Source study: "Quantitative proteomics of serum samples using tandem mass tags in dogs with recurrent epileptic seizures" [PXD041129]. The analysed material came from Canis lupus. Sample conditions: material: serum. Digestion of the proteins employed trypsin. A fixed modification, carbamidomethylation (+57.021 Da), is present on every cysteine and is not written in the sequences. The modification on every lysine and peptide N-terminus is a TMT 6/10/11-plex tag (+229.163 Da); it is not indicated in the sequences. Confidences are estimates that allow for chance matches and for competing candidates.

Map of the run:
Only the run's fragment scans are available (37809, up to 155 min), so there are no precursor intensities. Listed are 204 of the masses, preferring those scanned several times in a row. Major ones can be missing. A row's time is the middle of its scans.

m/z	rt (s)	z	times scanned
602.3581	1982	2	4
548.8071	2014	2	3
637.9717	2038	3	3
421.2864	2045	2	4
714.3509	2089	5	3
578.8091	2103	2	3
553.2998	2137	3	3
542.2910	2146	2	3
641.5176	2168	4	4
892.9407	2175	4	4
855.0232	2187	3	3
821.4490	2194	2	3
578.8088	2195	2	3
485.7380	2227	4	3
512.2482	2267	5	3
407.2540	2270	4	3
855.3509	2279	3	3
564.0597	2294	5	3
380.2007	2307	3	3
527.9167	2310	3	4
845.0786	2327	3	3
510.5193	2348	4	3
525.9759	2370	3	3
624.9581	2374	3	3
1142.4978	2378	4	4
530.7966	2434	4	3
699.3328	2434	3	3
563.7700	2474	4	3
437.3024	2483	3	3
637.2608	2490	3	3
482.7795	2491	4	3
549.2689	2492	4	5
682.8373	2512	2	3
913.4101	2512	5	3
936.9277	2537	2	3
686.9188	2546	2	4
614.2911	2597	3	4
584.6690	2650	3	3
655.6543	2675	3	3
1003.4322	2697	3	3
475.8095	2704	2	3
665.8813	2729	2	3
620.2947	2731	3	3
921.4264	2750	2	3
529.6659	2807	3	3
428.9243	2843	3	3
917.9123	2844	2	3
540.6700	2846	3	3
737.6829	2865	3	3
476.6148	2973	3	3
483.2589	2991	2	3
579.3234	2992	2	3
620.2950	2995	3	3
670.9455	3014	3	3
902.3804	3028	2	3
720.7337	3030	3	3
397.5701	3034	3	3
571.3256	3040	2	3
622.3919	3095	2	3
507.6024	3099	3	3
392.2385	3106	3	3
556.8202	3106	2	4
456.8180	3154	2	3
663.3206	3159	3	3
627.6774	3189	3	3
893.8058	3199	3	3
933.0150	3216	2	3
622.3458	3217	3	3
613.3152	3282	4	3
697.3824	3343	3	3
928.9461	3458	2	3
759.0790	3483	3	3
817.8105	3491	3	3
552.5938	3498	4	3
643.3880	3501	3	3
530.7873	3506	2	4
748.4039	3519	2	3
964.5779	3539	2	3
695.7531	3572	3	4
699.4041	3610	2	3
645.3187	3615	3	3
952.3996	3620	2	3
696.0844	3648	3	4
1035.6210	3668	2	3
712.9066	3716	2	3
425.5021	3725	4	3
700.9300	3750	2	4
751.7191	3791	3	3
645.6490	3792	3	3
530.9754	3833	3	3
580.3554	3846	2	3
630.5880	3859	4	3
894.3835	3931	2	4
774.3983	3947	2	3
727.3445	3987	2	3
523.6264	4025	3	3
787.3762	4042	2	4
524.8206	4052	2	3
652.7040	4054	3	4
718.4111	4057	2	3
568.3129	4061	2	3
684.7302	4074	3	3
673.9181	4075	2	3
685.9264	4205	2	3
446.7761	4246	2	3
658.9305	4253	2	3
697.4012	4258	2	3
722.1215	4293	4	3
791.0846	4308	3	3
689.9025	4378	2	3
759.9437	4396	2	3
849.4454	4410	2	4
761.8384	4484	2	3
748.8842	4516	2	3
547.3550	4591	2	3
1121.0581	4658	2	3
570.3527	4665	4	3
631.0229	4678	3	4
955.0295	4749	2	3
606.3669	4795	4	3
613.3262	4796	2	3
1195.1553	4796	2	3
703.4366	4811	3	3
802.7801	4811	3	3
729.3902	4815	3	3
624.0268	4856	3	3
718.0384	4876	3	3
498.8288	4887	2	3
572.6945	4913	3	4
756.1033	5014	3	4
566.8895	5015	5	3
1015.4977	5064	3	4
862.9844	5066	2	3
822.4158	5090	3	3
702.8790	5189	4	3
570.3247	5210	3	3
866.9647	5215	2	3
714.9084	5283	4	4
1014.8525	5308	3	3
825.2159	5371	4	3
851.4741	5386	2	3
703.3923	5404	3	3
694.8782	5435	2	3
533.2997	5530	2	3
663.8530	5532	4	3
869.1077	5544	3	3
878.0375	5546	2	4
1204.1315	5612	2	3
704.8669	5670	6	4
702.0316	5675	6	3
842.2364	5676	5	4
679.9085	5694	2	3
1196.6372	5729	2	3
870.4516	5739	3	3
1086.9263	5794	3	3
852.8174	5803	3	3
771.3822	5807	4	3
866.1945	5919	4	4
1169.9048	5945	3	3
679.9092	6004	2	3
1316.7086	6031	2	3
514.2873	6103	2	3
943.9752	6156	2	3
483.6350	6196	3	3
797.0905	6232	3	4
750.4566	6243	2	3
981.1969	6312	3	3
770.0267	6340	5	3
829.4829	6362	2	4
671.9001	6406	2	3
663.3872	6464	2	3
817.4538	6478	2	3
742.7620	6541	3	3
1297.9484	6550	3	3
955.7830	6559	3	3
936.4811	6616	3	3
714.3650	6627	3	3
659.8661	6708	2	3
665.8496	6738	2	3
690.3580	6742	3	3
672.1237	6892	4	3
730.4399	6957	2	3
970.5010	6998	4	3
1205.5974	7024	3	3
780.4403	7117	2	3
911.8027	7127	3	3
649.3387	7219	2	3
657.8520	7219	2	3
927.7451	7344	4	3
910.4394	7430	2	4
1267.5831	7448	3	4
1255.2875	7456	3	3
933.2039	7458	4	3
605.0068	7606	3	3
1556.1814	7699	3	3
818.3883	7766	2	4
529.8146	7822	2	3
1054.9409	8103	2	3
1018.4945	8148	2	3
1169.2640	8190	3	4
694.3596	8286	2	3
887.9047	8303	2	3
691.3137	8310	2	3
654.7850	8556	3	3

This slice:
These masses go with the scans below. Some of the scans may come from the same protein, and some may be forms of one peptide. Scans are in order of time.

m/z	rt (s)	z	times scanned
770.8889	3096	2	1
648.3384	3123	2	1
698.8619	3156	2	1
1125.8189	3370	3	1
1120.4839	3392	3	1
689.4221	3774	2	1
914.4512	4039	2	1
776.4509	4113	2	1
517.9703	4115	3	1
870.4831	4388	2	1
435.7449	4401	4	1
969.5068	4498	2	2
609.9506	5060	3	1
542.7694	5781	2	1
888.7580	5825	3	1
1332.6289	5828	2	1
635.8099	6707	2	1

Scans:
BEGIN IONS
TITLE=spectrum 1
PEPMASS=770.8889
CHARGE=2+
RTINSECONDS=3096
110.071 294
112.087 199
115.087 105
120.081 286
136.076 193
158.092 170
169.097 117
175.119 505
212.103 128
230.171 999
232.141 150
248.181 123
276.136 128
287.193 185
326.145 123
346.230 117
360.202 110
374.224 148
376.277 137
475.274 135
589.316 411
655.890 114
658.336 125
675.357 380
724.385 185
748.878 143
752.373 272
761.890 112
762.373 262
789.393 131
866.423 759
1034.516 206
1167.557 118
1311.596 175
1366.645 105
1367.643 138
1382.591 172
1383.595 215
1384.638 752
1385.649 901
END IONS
What each peak is: 112.087 (immonium R-NH3), 120.081 (immonium F), 136.076 (immonium Y), 158.092 (y1-NH3), 169.097 (int(PA)), 175.119 (y1), 212.103 (int(NP)), 230.171 (whole tag), 232.141 (y2), 276.136 (int(FQ)), 287.193 (b1), 346.230 (a2), 360.202 (y3), 374.224 (b2), 475.274 (b3), 589.316 (b4), 658.336 (y6-NH3), 675.357 (y6), 724.385 (a5), 752.373 (b5), 761.890 (precursor-H2O 2+), 762.373 (precursor-NH3 2+), 789.393 (y7), 866.423 (b6), 1034.516 (b8), 1167.557 (y10), 1366.645 (b11), 1367.643 (b11 13C)
Best candidate: GSTNYNPAFQGR
Estimated probability: 0.99

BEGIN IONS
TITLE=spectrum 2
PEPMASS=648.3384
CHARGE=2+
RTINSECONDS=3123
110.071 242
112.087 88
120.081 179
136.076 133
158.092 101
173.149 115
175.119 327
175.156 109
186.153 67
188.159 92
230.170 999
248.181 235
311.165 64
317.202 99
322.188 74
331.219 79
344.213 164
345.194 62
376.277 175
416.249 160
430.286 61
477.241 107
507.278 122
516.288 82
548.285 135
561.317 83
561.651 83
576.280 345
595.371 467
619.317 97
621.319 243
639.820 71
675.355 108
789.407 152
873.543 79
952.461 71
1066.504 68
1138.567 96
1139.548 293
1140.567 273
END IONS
Compared with scan 1, the neutral mass is about 245.10 Da lighter. Recurring here: that scan's y1 and y6. Shifted by that mass: that scan's b4 to 344.213 (b1 here), b5 to 507.278 (b2 here), b6 to 621.319 (b3 here), b8 to 789.407 (b5 here).
What each peak is: 112.087 (immonium R-NH3), 120.081 (immonium F), 136.076 (immonium Y), 158.092 (y1-NH3), 175.119 (y1), 230.170 (whole tag), 344.213 (b1), 507.278 (b2), 621.319 (b3), 639.820 (precursor-NH3 2+), 675.355 (y6), 789.407 (b5), 952.461 (y8)
Best candidate: NYNPAFQGR
Estimated probability: 0.98

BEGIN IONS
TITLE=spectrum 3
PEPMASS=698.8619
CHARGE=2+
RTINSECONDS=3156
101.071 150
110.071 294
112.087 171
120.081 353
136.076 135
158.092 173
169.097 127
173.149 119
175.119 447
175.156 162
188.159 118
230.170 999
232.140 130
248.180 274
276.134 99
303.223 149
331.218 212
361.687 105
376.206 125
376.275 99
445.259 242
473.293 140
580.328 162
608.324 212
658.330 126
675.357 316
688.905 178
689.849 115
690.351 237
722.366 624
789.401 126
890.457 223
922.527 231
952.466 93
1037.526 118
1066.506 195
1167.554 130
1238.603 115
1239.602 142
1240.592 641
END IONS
Against scan 2, this peptide measures about 101.05 Da heavier. The peaks in common include scan 2's y1, y6 and y8. Shifted by that mass: that scan's b1 to 445.259 (b2 here), b2 to 608.324 (b3 here), b3 to 722.366 (b4 here), b5 to 890.457 (b6 here).
What each peak is: 101.071 (immonium Q), 112.087 (immonium R-NH3), 120.081 (immonium F), 136.076 (immonium Y), 158.092 (y1-NH3), 169.097 (int(PA)), 175.119 (y1), 230.170 (whole tag), 232.140 (y2), 276.134 (int(FQ)), 303.223 (a1), 331.218 (b1), 445.259 (b2), 580.328 (a3), 608.324 (b3), 658.330 (y6-NH3), 675.357 (y6), 690.351 (precursor-NH3 2+), 722.366 (b4), 789.401 (y7), 890.457 (b6), 952.466 (y8), 1037.526 (b7), 1066.506 (y9)
Best candidate: TNYNPAFQGR
Estimated probability: 0.99

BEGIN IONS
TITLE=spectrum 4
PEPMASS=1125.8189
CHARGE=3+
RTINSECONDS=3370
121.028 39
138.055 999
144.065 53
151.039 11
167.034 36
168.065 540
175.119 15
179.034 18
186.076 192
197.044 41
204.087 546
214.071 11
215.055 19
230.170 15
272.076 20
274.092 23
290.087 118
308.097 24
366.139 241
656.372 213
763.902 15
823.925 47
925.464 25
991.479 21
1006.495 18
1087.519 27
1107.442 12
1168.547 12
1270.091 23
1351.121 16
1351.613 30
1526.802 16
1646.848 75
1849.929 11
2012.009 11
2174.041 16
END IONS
What each peak is: 138.055 (HexNAc fragment), 144.065 (HexNAc fragment), 168.065 (HexNAc-2H2O), 175.119 (y1), 186.076 (HexNAc-H2O), 204.087 (HexNAc), 230.170 (whole tag), 290.087 (NeuGc-H2O), 308.097 (NeuGc), 366.139 (HexHexNAc), 656.372 (y6), 823.925 (Y1 2+), 925.464 (Y2 2+), 1006.495 (Y3 2+), 1087.519 (Y4 2+), 1168.547 (Y5 2+), 1646.848 (Y1), 1849.929 (Y2), 2012.009 (Y3), 2174.041 (Y4)
Best candidate: EN[+1929.6719]ISDPTSPVR via the M+2 peak
Estimated probability: 0.90

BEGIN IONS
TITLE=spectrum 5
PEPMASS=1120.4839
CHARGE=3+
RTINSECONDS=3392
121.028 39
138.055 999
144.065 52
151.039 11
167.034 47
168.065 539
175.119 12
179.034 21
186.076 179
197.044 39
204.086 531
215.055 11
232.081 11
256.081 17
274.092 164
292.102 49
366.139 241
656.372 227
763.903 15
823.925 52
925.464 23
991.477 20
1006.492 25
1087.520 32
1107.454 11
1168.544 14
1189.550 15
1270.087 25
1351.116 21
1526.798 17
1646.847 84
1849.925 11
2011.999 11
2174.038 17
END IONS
What each peak is: 138.055 (HexNAc fragment), 144.065 (HexNAc fragment), 168.065 (HexNAc-2H2O), 175.119 (y1), 186.076 (HexNAc-H2O), 204.086 (HexNAc), 274.092 (NeuAc-H2O), 292.102 (NeuAc), 366.139 (HexHexNAc), 656.372 (y6), 823.925 (Y1 2+), 925.464 (Y2 2+), 1006.492 (Y3 2+), 1087.520 (Y4 2+), 1168.544 (Y5 2+), 1646.847 (Y1), 1849.925 (Y2), 2011.999 (Y3), 2174.038 (Y4)
Best candidate: EN[+1913.6770]ISDPTSPVR via the M+2 peak
Estimated probability: 0.90

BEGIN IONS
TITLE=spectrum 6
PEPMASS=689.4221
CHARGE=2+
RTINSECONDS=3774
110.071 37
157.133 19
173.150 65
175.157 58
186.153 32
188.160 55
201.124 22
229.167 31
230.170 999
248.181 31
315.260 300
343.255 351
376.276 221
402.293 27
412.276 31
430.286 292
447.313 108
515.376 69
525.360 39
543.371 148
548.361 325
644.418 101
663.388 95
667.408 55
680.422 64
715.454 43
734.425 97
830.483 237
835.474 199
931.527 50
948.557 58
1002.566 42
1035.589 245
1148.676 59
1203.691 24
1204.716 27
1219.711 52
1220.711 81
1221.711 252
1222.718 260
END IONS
What each peak is: 201.124 (int(SI)), 230.170 (whole tag), 315.260 (a1), 343.255 (b1), 376.276 (y1), 402.293 (a2), 412.276 (b2-H2O), 430.286 (b2), 447.313 (y2), 515.376 (a3), 525.360 (b3-H2O), 543.371 (b3), 548.361 (y3), 644.418 (b4), 663.388 (y4), 680.422 (precursor-H2O 2+), 715.454 (b5), 734.425 (y5), 830.483 (b6), 835.474 (y6), 931.527 (b7), 948.557 (y7), 1002.566 (b8), 1035.589 (y8)
Best candidate: ISITADTAK
Estimated probability: 0.99

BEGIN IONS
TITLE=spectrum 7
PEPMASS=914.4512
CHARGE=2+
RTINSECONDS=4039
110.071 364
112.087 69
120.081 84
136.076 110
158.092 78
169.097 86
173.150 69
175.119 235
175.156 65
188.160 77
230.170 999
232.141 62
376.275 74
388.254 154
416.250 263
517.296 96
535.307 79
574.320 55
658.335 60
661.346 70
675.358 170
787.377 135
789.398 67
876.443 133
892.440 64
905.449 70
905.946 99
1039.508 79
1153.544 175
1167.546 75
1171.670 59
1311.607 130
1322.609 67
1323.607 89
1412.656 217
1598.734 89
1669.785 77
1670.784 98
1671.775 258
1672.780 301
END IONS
Against scan 1, this peptide measures about 287.12 Da heavier. The peaks in common include scan 1's y1, y2, y6, y7 and y10. Moved by the same mass: scan 1's b1 to 574.320 (b3 here), b2 to 661.346 (b4 here), b4 to 876.443 (b6 here), b5 to 1039.508 (b7 here), b6 to 1153.544 (b8 here).
What each peak is: 112.087 (immonium R-NH3), 120.081 (immonium F), 136.076 (immonium Y), 158.092 (y1-NH3), 169.097 (int(PA)), 175.119 (y1), 230.170 (whole tag), 232.141 (y2), 388.254 (a1), 416.250 (b1), 517.296 (b2), 574.320 (b3), 658.335 (y6-NH3), 661.346 (b4), 675.358 (y6), 789.398 (y7), 876.443 (b6), 905.449 (precursor-H2O 2+), 905.946 (precursor-NH3 2+), 1039.508 (b7), 1153.544 (b8), 1167.546 (y10), 1311.607 (y12), 1412.656 (y13)
Best candidate: WTGSTNYNPAFQGR
Estimated probability: 0.99

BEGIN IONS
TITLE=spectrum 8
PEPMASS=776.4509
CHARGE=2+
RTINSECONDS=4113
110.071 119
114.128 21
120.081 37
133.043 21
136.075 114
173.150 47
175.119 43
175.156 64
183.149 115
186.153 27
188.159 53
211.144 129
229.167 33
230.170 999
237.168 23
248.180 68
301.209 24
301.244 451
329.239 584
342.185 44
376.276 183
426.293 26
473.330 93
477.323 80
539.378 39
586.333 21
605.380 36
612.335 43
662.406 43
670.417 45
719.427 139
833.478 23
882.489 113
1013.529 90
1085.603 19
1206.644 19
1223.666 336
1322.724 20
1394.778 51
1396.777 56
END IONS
What each peak is: 136.075 (immonium Y), 183.149 (int(PI-CO)), 211.144 (int(PI)), 230.170 (whole tag), 301.244 (a1), 329.239 (b1), 342.185 (int(PIM)), 376.276 (y1), 426.293 (b2), 477.323 (y2), 539.378 (b3), 605.380 (y3), 612.335 (y9 2+), 662.406 (y4), 670.417 (b4), 719.427 (y5), 833.478 (b5), 882.489 (y6), 1013.529 (y7), 1206.644 (y9-NH3), 1223.666 (y9)
Best candidate: VPIMYGGQTK
Estimated probability: 0.99

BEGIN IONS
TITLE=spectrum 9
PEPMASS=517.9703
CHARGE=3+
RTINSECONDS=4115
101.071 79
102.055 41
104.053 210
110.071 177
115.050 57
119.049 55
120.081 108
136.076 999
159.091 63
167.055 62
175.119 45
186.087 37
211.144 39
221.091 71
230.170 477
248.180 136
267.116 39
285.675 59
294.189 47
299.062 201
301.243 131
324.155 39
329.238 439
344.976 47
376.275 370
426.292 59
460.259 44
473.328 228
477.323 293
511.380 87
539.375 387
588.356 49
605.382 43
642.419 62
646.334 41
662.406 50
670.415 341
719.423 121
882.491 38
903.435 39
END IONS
The same neutral mass as scan 8, at another charge and at about the same time. The peaks in common include that scan's b3, b4, y1, y2, y3, y4, y5 and y6.
What each peak is: 101.071 (immonium Q), 104.053 (immonium M), 115.050 (int(GG)), 136.076 (immonium Y), 186.087 (int(GQ)), 211.144 (int(PI)), 221.091 (int(YG)), 230.170 (whole tag), 294.189 (y3-H2O 2+), 301.243 (a1), 329.238 (b1), 376.275 (y1), 426.292 (b2), 477.323 (y2), 511.380 (a3), 539.375 (b3), 588.356 (y3-NH3), 605.382 (y3), 642.419 (a4), 662.406 (y4), 670.415 (b4), 719.423 (y5), 882.491 (y6)
Best candidate: VPIMYGGQTK
Estimated probability: 0.99

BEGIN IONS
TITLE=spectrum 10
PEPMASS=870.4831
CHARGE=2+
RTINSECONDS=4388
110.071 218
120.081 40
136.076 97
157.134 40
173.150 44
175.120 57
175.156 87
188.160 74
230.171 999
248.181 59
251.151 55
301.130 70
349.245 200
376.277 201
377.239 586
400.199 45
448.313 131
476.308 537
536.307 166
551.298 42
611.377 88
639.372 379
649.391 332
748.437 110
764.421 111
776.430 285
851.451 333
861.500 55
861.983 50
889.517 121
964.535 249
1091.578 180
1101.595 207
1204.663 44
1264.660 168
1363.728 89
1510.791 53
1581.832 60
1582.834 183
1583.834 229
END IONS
What each peak is: 110.071 (immonium H), 120.081 (immonium F), 136.076 (immonium Y), 230.171 (whole tag), 251.151 (int(HL)), 301.130 (int(YH)), 349.245 (a1), 376.277 (y1), 377.239 (b1), 400.199 (int(VYH)), 448.313 (a2), 476.308 (b2), 536.307 (y2), 551.298 (y7 2+), 611.377 (a3), 639.372 (b3), 649.391 (y3), 748.437 (a4), 764.421 (y4), 776.430 (b4), 851.451 (y5), 889.517 (b5), 964.535 (y6), 1091.578 (b7), 1101.595 (y7), 1204.663 (b8), 1264.660 (y8), 1363.728 (y9)
Best candidate: FVYHLSDLCK
Estimated probability: 0.99

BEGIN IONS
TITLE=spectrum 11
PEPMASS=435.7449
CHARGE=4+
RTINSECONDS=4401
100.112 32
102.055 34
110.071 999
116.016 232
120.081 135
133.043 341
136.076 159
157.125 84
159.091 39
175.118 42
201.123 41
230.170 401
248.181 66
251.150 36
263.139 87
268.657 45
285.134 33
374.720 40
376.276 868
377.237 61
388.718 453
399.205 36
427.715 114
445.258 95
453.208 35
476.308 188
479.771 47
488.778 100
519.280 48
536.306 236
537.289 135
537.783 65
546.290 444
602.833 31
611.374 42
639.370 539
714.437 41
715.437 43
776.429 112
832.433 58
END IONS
Same neutral mass as scan 10, at another charge and at about the same time. Shared peaks include that scan's b1, b2, b3, b4, y1 and y2.
What each peak is: 110.071 (immonium H), 120.081 (immonium F), 133.043 (immonium C(cam)), 136.076 (immonium Y), 201.123 (int(LS)), 230.170 (whole tag), 251.150 (int(HL)), 263.139 (int(VY)), 268.657 (y2 2+), 376.276 (y1), 377.237 (b1), 388.718 (b4 2+), 445.258 (b5 2+), 453.208 (int(HLSD)), 476.308 (b2), 479.771 (b6-H2O 2+), 488.778 (b6 2+), 519.280 (y2-NH3), 536.306 (y2), 537.289 (b7-H2O 2+), 546.290 (b7 2+), 602.833 (b8 2+), 611.374 (a3), 639.370 (b3), 776.429 (b4)
Best candidate: FVYHLSDLCK
Estimated probability: 0.99

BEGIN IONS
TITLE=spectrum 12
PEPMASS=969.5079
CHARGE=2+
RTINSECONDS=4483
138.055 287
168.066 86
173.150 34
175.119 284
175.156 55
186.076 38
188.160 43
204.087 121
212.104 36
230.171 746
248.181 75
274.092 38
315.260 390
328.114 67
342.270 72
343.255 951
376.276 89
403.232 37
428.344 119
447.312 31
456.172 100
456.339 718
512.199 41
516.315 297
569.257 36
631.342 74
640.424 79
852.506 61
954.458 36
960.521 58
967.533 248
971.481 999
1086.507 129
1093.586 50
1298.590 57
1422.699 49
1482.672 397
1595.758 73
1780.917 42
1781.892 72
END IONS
What each peak is: 175.119 (y1), 212.104 (int(PN)), 230.171 (whole tag), 315.260 (a1), 328.114 (int(PDD)), 343.255 (b1), 403.232 (y3), 428.344 (a2), 456.172 (int(DPNE)), 456.339 (b2), 512.199 (int(PSPDD)), 516.315 (y4), 569.257 (int(PNEDI)), 631.342 (y5), 640.424 (b4), 852.506 (b6), 954.458 (y8-NH3), 967.533 (b7), 971.481 (y8), 1086.507 (y9), 1298.590 (y11), 1422.699 (b11), 1482.672 (y13), 1595.758 (y14)
Best candidate: IIPSPDDPNEDIVER
Estimated probability: 0.99

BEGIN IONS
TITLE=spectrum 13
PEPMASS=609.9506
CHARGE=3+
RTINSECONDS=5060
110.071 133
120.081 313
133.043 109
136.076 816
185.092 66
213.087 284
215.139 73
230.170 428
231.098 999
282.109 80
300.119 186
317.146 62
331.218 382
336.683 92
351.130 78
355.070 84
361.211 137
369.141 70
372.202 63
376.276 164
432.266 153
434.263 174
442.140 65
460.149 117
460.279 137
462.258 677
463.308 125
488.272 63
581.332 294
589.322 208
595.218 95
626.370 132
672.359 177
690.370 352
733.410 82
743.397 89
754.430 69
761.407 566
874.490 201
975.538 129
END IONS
What each peak is: 133.043 (immonium C(cam)), 136.076 (immonium Y), 213.087 (y2-H2O), 215.139 (int(LT)), 230.170 (whole tag), 231.098 (y2), 282.109 (int(PDS-H2O)), 300.119 (int(PDS)), 361.211 (b1), 460.149 (int(PDSC)), 460.279 (b2), 589.322 (b3), 672.359 (b4-H2O), 690.370 (b4), 733.410 (a5), 743.397 (b5-H2O), 761.407 (b5), 874.490 (b6), 975.538 (b7)
Best candidate: MVETALTPDSCYPD
Estimated probability: 0.99

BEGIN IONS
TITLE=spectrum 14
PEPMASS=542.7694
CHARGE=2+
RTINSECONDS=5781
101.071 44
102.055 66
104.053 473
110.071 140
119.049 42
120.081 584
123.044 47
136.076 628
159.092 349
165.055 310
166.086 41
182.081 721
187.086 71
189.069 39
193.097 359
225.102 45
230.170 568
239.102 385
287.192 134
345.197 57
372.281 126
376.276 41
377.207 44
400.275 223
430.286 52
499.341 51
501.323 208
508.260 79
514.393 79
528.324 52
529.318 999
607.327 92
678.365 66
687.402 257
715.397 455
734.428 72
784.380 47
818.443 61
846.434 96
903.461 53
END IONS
What each peak is: 102.055 (immonium E), 104.053 (immonium M), 136.076 (immonium Y), 159.092 (immonium W), 182.081 (y1), 189.069 (int(MG)), 230.170 (whole tag), 239.102 (y2), 287.192 (b1), 372.281 (a2), 400.275 (b2), 501.323 (a3), 529.318 (b3), 687.402 (a4), 715.397 (b4), 818.443 (a5), 846.434 (b5), 903.461 (b6)
Best candidate: GLEWMGY
Estimated probability: 0.99

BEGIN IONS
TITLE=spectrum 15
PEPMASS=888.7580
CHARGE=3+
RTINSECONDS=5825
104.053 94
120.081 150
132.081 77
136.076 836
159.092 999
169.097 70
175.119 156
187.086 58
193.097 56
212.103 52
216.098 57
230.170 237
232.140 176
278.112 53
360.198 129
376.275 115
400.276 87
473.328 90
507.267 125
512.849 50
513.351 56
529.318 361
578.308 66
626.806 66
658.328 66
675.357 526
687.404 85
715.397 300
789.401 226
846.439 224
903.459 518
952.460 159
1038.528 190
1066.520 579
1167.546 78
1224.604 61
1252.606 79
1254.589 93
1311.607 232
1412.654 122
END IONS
Against scan 7, the neutral mass is about 836.36 Da heavier. Recurring here: scan 7's y1, y2, y6, y7, y10, y12 and y13. Moved by the same mass: scan 7's b1 to 1252.606 (b8 here).
What each peak is: 104.053 (immonium M), 120.081 (immonium F), 136.076 (immonium Y), 159.092 (immonium W), 169.097 (int(PA)), 175.119 (y1), 212.103 (int(NP)), 216.098 (int(TN)), 230.170 (whole tag), 232.140 (y2), 278.112 (int(NY)), 360.198 (y3), 400.276 (b2), 507.267 (y4), 529.318 (b3), 578.308 (y5), 658.328 (y6-NH3), 675.357 (y6), 687.404 (a4), 715.397 (b4), 789.401 (y7), 846.439 (b5), 903.459 (b6), 952.460 (y8), 1038.528 (a7), 1066.520 (b7), 1167.546 (y10), 1224.604 (a8), 1252.606 (b8), 1254.589 (y11), 1311.607 (y12), 1412.654 (y13)
Best candidate: GLEWMGYWTGSTNYNPAFQGR
Estimated probability: 0.99

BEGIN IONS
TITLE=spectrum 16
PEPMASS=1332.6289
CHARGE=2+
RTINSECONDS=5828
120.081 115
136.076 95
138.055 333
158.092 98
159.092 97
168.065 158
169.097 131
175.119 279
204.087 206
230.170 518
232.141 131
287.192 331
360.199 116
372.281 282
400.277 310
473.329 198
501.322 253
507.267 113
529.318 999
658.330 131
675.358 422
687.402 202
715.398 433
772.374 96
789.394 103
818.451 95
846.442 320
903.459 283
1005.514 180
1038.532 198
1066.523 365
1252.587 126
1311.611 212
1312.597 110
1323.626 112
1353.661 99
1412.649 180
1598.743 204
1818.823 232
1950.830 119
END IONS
The same neutral mass as scan 15, at another charge and at about the same time. Recurring here: scan 15's y1, y2, y3, y4, y6, y7, y12 and y13.
What each peak is: 120.081 (immonium F), 136.076 (immonium Y), 158.092 (y1-NH3), 159.092 (immonium W), 169.097 (int(PA)), 175.119 (y1), 230.170 (whole tag), 232.141 (y2), 287.192 (b1), 360.199 (y3), 372.281 (a2), 400.277 (b2), 501.322 (a3), 507.267 (y4), 529.318 (b3), 658.330 (y6-NH3), 675.358 (y6), 687.402 (a4), 715.398 (b4), 772.374 (y7-NH3), 789.394 (y7), 846.442 (b5), 903.459 (b6), 1038.532 (a7), 1066.523 (b7), 1311.611 (y12), 1323.626 (precursor-H2O 2+), 1353.661 (b9), 1412.649 (y13), 1598.743 (b12), 1818.823 (y16)
Best candidate: GLEWMGYWTGSTNYNPAFQGR
Estimated probability: 0.99

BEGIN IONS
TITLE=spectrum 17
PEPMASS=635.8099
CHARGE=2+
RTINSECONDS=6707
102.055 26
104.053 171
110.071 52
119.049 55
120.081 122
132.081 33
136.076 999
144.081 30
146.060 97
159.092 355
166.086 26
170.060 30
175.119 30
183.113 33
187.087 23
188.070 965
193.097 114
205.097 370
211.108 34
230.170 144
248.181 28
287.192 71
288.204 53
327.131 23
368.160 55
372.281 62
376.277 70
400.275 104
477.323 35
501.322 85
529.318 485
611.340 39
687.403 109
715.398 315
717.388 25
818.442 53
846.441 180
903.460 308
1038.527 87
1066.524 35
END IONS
Compared with scan 14, the neutral mass is about 186.08 Da heavier. Recurring here: that scan's b1, b2, b3, b4, b5 and b6. Moved by the same mass: that scan's y1 to 368.160 (y2 here).
What each peak is: 102.055 (immonium E), 104.053 (immonium M), 136.076 (immonium Y), 159.092 (immonium W), 187.087 (y1-H2O), 205.097 (y1), 230.170 (whole tag), 287.192 (b1), 368.160 (y2), 372.281 (a2), 400.275 (b2), 501.322 (a3), 529.318 (b3), 687.403 (a4), 715.398 (b4), 818.442 (a5), 846.441 (b5), 903.460 (b6), 1038.527 (a7), 1066.524 (b7)
Best candidate: GLEWMGYW
Estimated probability: 0.99

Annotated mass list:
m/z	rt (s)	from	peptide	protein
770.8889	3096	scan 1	GSTNYNPAFQGR	Ig-like domain-containing protein (A0A8P0P380)
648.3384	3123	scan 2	NYNPAFQGR	Ig-like domain-containing protein (A0A8P0P380)
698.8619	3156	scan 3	TNYNPAFQGR	Ig-like domain-containing protein (A0A8P0P380)
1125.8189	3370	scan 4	EN[+1929.6719]ISDPTSPVR via the M+2 peak	JCHAIN
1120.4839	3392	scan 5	EN[+1913.6770]ISDPTSPVR via the M+2 peak	JCHAIN
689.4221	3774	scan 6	ISITADTAK	Ig-like domain-containing protein (A0A8P0P380)
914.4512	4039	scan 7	WTGSTNYNPAFQGR	Ig-like domain-containing protein (A0A8P0P380)
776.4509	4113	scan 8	VPIMYGGQTK	JCHAIN
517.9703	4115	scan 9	VPIMYGGQTK	JCHAIN
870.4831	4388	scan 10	FVYHLSDLCK	JCHAIN
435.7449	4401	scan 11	FVYHLSDLCK	JCHAIN
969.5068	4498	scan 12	IIPSPDDPNEDIVER	JCHAIN
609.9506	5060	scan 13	MVETALTPDSCYPD	JCHAIN
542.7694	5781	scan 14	GLEWMGY	Ig-like domain-containing protein (A0A8P0P380)
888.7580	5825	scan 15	GLEWMGYWTGSTNYNPAFQGR	Ig-like domain-containing protein (A0A8P0P380)
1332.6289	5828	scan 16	GLEWMGYWTGSTNYNPAFQGR	Ig-like domain-containing protein (A0A8P0P380)
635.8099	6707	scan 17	GLEWMGYW	Ig-like domain-containing protein (A0A8P0P380)

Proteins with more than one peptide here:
- Scans 1, 2, 3, 6, 7, 14, 15, 16 and 17: 8 peptides of Ig-like domain-containing protein (A0A8P0P380). These scans cover residues 64-93 of its 203 residues.
- Scans 4, 5, 8, 9, 10, 11, 12 and 13: 5 peptides of Joining chain of multimeric IgA and IgM (JCHAIN, A0A8C0Q3V1). These scans cover residues 46-60, 72-82, 85-94 and 136-159 of its 159 residues.